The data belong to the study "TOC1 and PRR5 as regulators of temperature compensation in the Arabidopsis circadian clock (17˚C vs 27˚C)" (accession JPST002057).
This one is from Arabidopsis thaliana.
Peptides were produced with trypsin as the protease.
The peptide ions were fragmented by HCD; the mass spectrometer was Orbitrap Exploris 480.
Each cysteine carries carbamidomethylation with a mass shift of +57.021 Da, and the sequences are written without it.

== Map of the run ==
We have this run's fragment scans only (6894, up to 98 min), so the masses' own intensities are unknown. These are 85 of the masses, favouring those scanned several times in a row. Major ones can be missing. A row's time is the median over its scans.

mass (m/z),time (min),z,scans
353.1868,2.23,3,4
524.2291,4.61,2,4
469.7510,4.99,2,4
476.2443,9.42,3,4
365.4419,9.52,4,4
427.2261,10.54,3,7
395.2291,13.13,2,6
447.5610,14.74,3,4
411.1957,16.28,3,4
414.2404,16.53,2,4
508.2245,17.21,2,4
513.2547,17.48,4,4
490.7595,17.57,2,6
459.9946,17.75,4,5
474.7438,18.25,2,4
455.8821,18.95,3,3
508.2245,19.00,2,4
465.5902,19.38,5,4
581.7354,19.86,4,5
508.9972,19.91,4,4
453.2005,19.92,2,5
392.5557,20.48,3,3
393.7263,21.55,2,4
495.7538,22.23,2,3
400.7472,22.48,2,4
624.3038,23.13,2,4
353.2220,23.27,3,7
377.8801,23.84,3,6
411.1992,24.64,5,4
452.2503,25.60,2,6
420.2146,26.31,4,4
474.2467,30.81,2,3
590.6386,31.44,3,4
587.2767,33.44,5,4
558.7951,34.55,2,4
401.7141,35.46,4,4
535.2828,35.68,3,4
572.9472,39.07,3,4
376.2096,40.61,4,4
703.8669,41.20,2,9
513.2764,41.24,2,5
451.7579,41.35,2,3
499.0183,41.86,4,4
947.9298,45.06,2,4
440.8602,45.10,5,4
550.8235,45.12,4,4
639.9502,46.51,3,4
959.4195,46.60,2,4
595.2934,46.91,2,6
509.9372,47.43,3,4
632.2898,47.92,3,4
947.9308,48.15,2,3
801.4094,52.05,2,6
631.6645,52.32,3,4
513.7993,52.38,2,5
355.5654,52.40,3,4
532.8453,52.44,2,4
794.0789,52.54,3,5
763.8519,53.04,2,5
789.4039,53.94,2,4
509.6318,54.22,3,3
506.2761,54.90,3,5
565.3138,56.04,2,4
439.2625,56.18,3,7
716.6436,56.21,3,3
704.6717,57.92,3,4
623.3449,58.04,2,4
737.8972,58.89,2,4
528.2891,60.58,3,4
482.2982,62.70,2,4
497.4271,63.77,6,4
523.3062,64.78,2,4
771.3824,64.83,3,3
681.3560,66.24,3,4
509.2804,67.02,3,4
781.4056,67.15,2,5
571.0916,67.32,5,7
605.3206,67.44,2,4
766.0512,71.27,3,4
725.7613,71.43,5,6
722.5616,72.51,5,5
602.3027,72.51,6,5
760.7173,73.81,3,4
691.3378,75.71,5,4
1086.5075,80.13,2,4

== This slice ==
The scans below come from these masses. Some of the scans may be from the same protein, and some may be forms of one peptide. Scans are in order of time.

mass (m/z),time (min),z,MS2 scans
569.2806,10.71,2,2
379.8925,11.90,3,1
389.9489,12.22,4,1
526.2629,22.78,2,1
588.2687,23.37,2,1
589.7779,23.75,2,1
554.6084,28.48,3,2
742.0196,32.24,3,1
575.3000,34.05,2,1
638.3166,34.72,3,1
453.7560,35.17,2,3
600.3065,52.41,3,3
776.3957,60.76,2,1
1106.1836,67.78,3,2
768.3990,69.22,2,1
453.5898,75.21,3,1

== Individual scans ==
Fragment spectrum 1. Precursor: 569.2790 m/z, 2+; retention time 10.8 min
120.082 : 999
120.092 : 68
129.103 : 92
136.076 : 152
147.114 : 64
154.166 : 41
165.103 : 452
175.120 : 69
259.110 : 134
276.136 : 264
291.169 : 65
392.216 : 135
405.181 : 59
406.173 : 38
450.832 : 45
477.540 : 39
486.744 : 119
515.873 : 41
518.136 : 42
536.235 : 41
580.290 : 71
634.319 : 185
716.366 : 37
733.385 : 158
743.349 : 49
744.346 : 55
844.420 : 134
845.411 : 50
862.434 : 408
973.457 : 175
Peak annotations: 120.082 [Imm-F], 129.103 [y1-H2O], 147.114 [y1], 259.110 [b2-NH3], 276.136 [b2], 291.169 [y3], 392.216 [y4], 405.181 [b3], 486.744 [y9-H2O++], 634.319 [y6], 716.366 [y7-NH3], 733.385 [y7], 844.420 [y8-H2O], 845.411 [y8-NH3], 862.434 [y8], 973.457 [y9-NH3]
Peptide matches: {"FQEVNQTGSK": 0.99}
From: Protein EARLY FLOWERING 3 (ELF3, O82804)

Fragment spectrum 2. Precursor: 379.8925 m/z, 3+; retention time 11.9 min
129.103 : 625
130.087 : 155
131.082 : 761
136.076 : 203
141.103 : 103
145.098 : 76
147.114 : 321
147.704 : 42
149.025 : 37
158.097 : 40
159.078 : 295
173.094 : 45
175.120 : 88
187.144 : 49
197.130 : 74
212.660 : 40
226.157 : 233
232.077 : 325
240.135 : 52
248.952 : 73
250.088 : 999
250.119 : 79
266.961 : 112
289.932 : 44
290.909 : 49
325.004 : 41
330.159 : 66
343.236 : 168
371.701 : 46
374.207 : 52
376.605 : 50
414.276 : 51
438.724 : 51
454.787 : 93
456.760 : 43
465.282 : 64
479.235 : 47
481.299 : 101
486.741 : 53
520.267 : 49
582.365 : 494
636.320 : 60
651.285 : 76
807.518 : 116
Peak annotations: 129.103 [y1-H2O], 130.087 [y1-NH3], 131.082 [a2], 147.114 [y1], 159.078 [b2], 240.135 [int. PAA], 343.236 [y3], 414.276 [y4], 454.787 [y9++], 481.299 [y10-H2O++], 582.365 [y6], 807.518 [y8]
Peptide matches: {"SAATPKPAAPVK": 0.99}
From: Histone H1.2 (At2g30620, P26569)

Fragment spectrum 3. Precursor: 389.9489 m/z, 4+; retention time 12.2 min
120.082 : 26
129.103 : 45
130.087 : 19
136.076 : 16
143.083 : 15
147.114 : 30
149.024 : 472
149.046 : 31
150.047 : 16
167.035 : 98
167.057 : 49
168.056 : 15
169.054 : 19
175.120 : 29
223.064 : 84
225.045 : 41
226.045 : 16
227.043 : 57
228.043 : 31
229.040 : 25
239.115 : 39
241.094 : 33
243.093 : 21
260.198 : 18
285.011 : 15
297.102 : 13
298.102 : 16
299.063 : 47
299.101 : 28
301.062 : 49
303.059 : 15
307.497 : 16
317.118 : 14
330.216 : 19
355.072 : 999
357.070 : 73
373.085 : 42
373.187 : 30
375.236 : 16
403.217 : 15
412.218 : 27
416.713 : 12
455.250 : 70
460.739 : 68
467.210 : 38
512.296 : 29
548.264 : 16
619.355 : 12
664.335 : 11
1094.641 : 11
Peak annotations: 175.120 [y1], 239.115 [b2], 307.497 [y8+++], 375.236 [y3], 412.218 [y7++], 460.739 [y8++], 467.210 [b4], 512.296 [y4], 548.264 [b5-H2O]
Peptide matches: {"HTPMVAPSSHHSIR": 0.90}
From: Protein EARLY FLOWERING 3 (ELF3, O82804)

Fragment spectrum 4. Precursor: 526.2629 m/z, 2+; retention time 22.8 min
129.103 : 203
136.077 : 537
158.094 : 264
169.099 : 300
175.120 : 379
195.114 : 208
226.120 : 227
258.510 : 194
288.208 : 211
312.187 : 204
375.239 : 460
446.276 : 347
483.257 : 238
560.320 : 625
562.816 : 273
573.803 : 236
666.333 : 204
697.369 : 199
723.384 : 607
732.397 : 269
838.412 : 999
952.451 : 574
Peak annotations: 136.077 [Imm-Y], 158.094 [y1-NH3], 175.120 [y1], 288.208 [y2], 375.239 [y3], 446.276 [y4], 560.320 [y5], 723.384 [y6], 838.412 [y7], 952.451 [y8]
Peptide matches: {"VNDYNASLR": 0.99}
From: Protein EARLY FLOWERING 3 (ELF3, O82804)

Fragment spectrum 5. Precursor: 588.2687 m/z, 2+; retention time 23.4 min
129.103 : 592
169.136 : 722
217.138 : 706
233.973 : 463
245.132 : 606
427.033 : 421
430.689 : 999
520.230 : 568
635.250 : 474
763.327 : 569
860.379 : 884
Peak annotations: 217.138 [a2], 245.132 [b2], 430.689 [y7++], 520.230 [y4], 635.250 [y5], 763.327 [y6], 860.379 [y7]
Peptide matches: {"LMAPQDACNR": 0.99}
From: Protein OBERON 2 (OBE2, Q9LUB7)

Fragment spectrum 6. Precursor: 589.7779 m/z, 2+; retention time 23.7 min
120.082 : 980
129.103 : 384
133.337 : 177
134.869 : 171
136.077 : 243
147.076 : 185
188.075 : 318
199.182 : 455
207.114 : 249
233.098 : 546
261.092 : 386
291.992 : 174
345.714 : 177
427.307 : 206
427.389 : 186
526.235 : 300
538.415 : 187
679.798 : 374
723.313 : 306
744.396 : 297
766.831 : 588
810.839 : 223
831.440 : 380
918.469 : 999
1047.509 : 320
Peak annotations: 233.098 [a2], 261.092 [b2], 744.396 [y7], 831.440 [y8], 918.469 [y9], 1047.509 [y10]
Peptide matches: {"MESSAENVVGR": 0.90}
From: Protein EARLY FLOWERING 3 (ELF3, O82804)

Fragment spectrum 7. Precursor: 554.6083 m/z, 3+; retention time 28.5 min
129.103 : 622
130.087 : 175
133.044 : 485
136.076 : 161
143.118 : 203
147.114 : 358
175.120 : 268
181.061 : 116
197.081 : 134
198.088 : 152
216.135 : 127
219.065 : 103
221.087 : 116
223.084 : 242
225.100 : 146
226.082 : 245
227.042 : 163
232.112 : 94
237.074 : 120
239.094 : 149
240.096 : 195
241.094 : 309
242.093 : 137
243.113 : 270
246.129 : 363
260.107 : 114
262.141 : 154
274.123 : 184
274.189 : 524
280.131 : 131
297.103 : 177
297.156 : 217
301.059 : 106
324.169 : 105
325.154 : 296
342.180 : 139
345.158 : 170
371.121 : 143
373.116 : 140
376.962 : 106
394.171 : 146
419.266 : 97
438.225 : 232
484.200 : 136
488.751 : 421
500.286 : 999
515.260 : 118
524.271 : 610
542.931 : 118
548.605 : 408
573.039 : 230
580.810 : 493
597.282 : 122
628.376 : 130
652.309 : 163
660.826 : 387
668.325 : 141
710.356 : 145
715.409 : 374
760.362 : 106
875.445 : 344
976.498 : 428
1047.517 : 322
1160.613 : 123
Peak annotations: 133.044 [Imm-C(cam)], 175.120 [y1], 216.135 [int. SK], 225.100 [b2-H2O], 226.082 [b2-NH3], 232.112 [int. VC-CO], 243.113 [b2], 246.129 [int. CL-CO], 260.107 [int. VC], 274.123 [int. CL], 274.189 [y2], 324.169 [b3-H2O], 325.154 [b3-NH3], 342.180 [b3], 345.158 [int. CLA], 438.225 [y7++], 484.200 [b4-H2O], 488.751 [y8++], 500.286 [y4], 515.260 [y9-H2O++], 524.271 [y9++], 548.605 [parent-H2O+++], 580.810 [y10++], 597.282 [b5-H2O], 628.376 [y5], 652.309 [y11-NH3++], 660.826 [y11++], 668.325 [b6-H2O], 710.356 [y12++], 715.409 [y6], 875.445 [y7], 976.498 [y8], 1047.517 [y9], 1160.613 [y10]
Peptide matches: {"QNVCLATCSKPEVR": 0.99}
From: Protein EARLY FLOWERING 3 (ELF3, O82804)

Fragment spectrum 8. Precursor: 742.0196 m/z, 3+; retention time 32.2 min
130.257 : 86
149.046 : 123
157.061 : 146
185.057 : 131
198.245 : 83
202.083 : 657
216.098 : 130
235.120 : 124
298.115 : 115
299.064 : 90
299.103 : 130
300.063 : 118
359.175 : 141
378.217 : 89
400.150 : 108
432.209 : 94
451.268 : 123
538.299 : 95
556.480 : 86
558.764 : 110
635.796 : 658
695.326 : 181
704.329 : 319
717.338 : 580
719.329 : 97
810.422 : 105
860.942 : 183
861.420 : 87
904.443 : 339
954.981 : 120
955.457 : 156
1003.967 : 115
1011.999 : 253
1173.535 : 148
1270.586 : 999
Peak annotations: 185.057 [b2-NH3], 202.083 [b2], 216.098 [int. NT], 235.120 [int. HP], 298.115 [b3-H2O], 299.103 [b3-NH3], 359.175 [y6++], 400.150 [b4-NH3], 451.268 [int. TLVH], 558.764 [y10++], 635.796 [y12++], 695.326 [y13-H2O++], 704.329 [y13++], 717.338 [y6], 860.942 [y16++], 904.443 [y17++], 954.981 [y18++], 1011.999 [y19++], 1173.535 [y11], 1270.586 [y12]
Peptide matches: {"SNNTSTLVHPGPSSQPCGVER": 0.90}
From: Protein EARLY FLOWERING 3 (ELF3, O82804)

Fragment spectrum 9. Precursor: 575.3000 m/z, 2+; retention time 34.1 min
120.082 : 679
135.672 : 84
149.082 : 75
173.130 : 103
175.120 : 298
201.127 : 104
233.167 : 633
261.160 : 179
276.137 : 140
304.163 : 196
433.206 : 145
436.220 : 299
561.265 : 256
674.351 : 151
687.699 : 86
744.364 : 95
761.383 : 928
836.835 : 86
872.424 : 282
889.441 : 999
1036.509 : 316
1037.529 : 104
Peak annotations: 120.082 [Imm-F], 175.120 [y1], 233.167 [a2], 261.160 [b2], 276.137 [int. FQ], 304.163 [y2], 433.206 [y3], 436.220 [y7-H2O++], 561.265 [y4], 674.351 [y5], 761.383 [y6], 889.441 [y7], 1036.509 [y8]
Peptide matches: {"IFQSIQEER": 0.99}
From: Protein EARLY FLOWERING 3 (ELF3, O82804)

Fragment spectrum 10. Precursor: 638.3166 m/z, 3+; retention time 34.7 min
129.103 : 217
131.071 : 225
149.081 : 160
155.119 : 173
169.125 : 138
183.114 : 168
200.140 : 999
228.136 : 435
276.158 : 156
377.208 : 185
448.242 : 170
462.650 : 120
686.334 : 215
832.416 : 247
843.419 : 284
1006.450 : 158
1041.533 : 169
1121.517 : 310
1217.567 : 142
Peak annotations: 129.103 [y1-H2O], 200.140 [a2], 228.136 [b2], 276.158 [y2], 377.208 [y3], 448.242 [y4], 686.334 [y13++], 832.416 [y8], 843.419 [y16++], 1121.517 [y11], 1217.567 [y12-NH3]
Peptide matches: {"NLSVQHLDSSAANQATEK": 0.90}
From: Protein EARLY FLOWERING 3 (ELF3, O82804)

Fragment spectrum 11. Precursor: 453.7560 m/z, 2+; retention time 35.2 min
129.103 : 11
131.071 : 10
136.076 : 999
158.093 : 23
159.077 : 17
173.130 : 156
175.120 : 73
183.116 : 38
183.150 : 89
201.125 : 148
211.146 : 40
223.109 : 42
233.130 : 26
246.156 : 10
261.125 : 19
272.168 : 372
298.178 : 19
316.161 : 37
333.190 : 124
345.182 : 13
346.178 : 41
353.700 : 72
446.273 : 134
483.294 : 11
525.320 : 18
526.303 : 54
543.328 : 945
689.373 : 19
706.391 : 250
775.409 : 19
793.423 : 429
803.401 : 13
Peak annotations: 136.076 [Imm-Y], 158.093 [y1-NH3], 159.077 [int. SA], 173.130 [a2], 175.120 [y1], 183.116 [b2-H2O], 183.150 [int. PI-CO], 201.125 [b2], 211.146 [int. PI], 233.130 [int. YP-CO], 246.156 [y2], 261.125 [int. YP], 272.168 [y5++], 298.178 [int. PIS], 316.161 [y3-NH3], 333.190 [y3], 345.182 [y6-NH3++], 346.178 [b3-H2O], 353.700 [y6++], 446.273 [y4], 525.320 [y5-H2O], 526.303 [y5-NH3], 543.328 [y5], 706.391 [y6], 775.409 [y7-H2O], 793.423 [y7]
Peptide matches: {"ISYPISAR": 0.99}
From: Non-specific lipid-transfer protein 5 (LTP5, Q9XFS7)

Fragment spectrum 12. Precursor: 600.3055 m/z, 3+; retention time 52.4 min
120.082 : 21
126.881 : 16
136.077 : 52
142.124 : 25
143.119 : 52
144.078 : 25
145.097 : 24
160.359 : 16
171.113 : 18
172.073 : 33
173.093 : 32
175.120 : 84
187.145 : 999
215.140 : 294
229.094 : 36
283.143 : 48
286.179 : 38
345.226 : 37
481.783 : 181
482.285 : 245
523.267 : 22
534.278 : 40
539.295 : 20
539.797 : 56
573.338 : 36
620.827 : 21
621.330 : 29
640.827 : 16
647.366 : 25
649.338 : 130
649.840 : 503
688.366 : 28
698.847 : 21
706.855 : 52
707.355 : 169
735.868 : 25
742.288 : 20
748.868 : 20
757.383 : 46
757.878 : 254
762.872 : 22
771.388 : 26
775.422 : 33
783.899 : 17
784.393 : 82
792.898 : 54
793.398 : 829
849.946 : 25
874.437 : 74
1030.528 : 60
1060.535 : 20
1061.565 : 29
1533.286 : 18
Peak annotations: 136.077 [Imm-Y], 143.119 [int. AV-CO], 145.097 [int. AT-CO], 171.113 [int. AV], 173.093 [int. AT], 175.120 [y1], 187.145 [a2], 215.140 [b2], 286.179 [b3], 481.783 [y8++], 534.278 [y4-NH3], 539.295 [y9++], 620.827 [y10++], 621.330 [y10++ isotope], 640.827 [y11-NH3++], 647.366 [y5-NH3], 649.338 [y11++], 706.855 [y12++], 748.868 [y13-NH3++], 757.383 [y13++], 775.422 [y6-NH3], 783.899 [y14-H2O++], 784.393 [y14-NH3++], 792.898 [y14++]
Peptide matches: {"TLATDGYDAVQIGYRR": 0.99}
From: Large ribosomal subunit protein uL3c (RPL3A, Q9SKX4)

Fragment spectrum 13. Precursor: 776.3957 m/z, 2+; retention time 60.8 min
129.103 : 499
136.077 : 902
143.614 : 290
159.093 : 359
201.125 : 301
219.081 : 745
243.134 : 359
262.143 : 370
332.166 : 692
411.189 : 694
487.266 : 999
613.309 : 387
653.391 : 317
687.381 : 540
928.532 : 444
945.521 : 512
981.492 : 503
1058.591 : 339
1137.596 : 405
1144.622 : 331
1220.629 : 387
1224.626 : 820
Peak annotations: 136.077 [Imm-Y], 201.125 [int. LS], 219.081 [b2], 332.166 [b3], 487.266 [y4], 687.381 [y6], 928.532 [y8], 1220.629 [y10]
Peptide matches: {"M[Oxidation]ALYEQLSIPSQR": 0.90}
From: Protein EARLY FLOWERING 3 (ELF3, O82804)

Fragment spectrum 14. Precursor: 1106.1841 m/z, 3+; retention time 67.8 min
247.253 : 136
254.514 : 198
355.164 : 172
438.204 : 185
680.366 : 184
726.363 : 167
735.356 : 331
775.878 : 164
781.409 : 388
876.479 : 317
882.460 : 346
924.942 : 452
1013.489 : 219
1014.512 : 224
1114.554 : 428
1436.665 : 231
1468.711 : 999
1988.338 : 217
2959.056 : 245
Peak annotations: 355.164 [int. PEQ], 680.366 [y6], 781.409 [y7], 876.479 [b8], 882.460 [y8], 924.942 [b17++], 1013.489 [y9], 1114.554 [y10], 1436.665 [b13], 1468.711 [y13]
Peptide matches: {"SFRPFAAVDEDSNINNAPEQTMTTTTTTTR": 0.90}
From: Protein EARLY FLOWERING 3 (ELF3, O82804)

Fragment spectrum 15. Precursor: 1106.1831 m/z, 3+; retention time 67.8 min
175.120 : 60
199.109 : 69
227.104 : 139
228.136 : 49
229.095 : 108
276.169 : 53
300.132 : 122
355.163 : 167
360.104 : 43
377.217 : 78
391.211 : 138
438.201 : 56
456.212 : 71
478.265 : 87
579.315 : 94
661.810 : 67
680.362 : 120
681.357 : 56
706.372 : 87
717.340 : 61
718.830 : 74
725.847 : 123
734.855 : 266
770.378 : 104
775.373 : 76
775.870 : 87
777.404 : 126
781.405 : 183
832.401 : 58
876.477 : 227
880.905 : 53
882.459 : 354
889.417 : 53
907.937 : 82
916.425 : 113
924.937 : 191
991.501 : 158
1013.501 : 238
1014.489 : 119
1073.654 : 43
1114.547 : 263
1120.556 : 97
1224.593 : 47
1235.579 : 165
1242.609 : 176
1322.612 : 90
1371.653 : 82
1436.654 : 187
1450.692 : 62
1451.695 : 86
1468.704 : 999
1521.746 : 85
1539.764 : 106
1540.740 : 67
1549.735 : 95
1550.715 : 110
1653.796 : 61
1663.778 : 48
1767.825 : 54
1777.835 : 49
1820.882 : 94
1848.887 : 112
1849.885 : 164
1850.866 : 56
Same precursor as scan 14 and at about the same time. Recurring here: scan 14's b13, b17++, y6, y7, y8, y9, y10 and y13.
Peak annotations: 175.120 [y1], 199.109 [int. PE-CO], 227.104 [int. PE], 228.136 [int. NI], 229.095 [int. NN], 276.169 [y2], 300.132 [int. NNA], 355.163 [int. PEQ], 360.104 [int. DED], 377.217 [y3], 391.211 [b3], 456.212 [int. PEQT], 478.265 [y4], 579.315 [y5], 661.810 [b12++], 680.362 [y6], 706.372 [b6], 718.830 [b13++], 725.847 [y13-H2O++], 734.855 [y13++], 770.378 [y14++], 775.373 [b14++], 775.870 [b14++ isotope], 777.404 [b7], 781.405 [y7], 832.401 [b15++], 876.477 [b8], 880.905 [b16-NH3++], 882.459 [y8], 889.417 [b16++], 916.425 [b17-NH3++], 924.937 [b17++], 991.501 [b9], 1013.501 [y9], 1114.547 [y10], 1120.556 [b10], 1224.593 [y11-H2O], 1235.579 [b11], 1242.609 [y11], 1322.612 [b12], 1371.653 [y12], 1436.654 [b13], 1450.692 [y13-H2O], 1451.695 [y13-H2O isotope], 1468.704 [y13], 1521.746 [a14], 1549.735 [b14], 1653.796 [y15], 1663.778 [b15], 1767.825 [y16], 1777.835 [b16]
Peptide matches: {"SFRPFAAVDEDSNINNAPEQTMTTTTTTTR": 0.99}
From: Protein EARLY FLOWERING 3 (ELF3, O82804)

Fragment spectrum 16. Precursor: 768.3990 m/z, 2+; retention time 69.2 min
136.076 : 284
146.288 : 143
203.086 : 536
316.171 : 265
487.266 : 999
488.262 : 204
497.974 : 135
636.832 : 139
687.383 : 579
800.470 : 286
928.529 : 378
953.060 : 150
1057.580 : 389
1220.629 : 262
Against scan 13, this peptide measures about 15.99 Da lighter. Recurring here: that scan's y4, y6, y8 and y10. Shifted by that mass: scan 13's b2 to 203.086, b3 to 316.171.
Peak annotations: 136.076 [Imm-Y], 203.086 [b2], 316.171 [b3], 487.266 [y4], 687.383 [y6], 800.470 [y7], 928.529 [y8], 1057.580 [y9], 1220.629 [y10]
Peptide matches: {"MALYEQLSIPSQR": 0.99}
From: Protein EARLY FLOWERING 3 (ELF3, O82804)

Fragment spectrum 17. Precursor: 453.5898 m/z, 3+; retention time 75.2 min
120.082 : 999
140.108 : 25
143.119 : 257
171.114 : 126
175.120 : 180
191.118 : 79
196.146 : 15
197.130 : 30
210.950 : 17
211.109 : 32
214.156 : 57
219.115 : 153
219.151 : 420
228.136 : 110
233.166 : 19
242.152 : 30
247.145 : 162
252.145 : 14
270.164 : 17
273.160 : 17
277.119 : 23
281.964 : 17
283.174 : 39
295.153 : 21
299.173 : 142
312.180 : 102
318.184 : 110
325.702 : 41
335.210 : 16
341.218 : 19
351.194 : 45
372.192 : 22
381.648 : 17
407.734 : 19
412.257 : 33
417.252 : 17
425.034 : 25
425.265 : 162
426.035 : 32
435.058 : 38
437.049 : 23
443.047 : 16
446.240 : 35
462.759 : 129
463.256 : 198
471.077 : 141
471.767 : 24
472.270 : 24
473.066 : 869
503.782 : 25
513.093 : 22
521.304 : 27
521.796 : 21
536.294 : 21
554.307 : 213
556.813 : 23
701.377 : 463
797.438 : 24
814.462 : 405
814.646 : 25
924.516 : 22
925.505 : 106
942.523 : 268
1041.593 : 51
Peak annotations: 120.082 [Imm-F], 143.119 [int. AV-CO], 171.114 [int. AV], 175.120 [y1], 191.118 [int. FA-CO], 214.156 [int. QL-CO], 219.115 [int. FA], 219.151 [a2], 228.136 [int. VQ], 242.152 [int. QL], 247.145 [b2], 277.119 [int. FE], 295.153 [y2-NH3], 299.173 [int. AVQ], 312.180 [y2], 318.184 [b3], 341.218 [int. VQL], 351.194 [y5++], 407.734 [y6++], 412.257 [int. AVQL], 417.252 [b4], 425.265 [y3], 446.240 [int. FAVQ], 462.759 [y7-H2O++], 463.256 [y7-NH3++], 471.767 [y7++], 472.270 [y7++ isotope], 521.304 [y8++], 536.294 [y4-H2O], 554.307 [y4], 556.813 [y9++], 701.377 [y5], 797.438 [y6-NH3], 814.462 [y6], 924.516 [y7-H2O], 942.523 [y7], 1041.593 [y8]
Peptide matches: {"VFAVQLFELHR": 0.99}
From: Protein EARLY FLOWERING 3 (ELF3, O82804)

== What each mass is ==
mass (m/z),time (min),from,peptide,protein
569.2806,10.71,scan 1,FQEVNQTGSK,ELF3
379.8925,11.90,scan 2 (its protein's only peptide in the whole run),SAATPKPAAPVK,At2g30620 (rests on one peptide)
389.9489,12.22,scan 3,HTPMVAPSSHHSIR,ELF3
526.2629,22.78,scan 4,VNDYNASLR,ELF3
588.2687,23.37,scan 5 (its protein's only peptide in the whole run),LMAPQDACNR,OBE2 (rests on one peptide)
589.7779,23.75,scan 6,MESSAENVVGR,ELF3
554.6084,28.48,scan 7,QNVCLATCSKPEVR,ELF3
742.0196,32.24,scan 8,SNNTSTLVHPGPSSQPCGVER,ELF3
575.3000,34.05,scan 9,IFQSIQEER,ELF3
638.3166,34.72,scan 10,NLSVQHLDSSAANQATEK,ELF3
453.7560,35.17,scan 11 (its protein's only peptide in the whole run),ISYPISAR,LTP5 (rests on one peptide)
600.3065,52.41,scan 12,TLATDGYDAVQIGYRR,RPL3A
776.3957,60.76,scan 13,M[Oxidation]ALYEQLSIPSQR,ELF3
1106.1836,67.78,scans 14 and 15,SFRPFAAVDEDSNINNAPEQTMTTTTTTTR,ELF3
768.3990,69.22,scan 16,MALYEQLSIPSQR,ELF3
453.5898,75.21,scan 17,VFAVQLFELHR,ELF3

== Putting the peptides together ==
- Scans 1, 3, 4, 6, 7, 8, 9, 10, 13, 14, 15, 16 and 17: 11 peptides of Protein EARLY FLOWERING 3 (ELF3, O82804). These scans cover residues 36-48, 59-97, 152-189, 225-233, 343-353, 418-428, 616-645 and 679-687 of its 695 residues.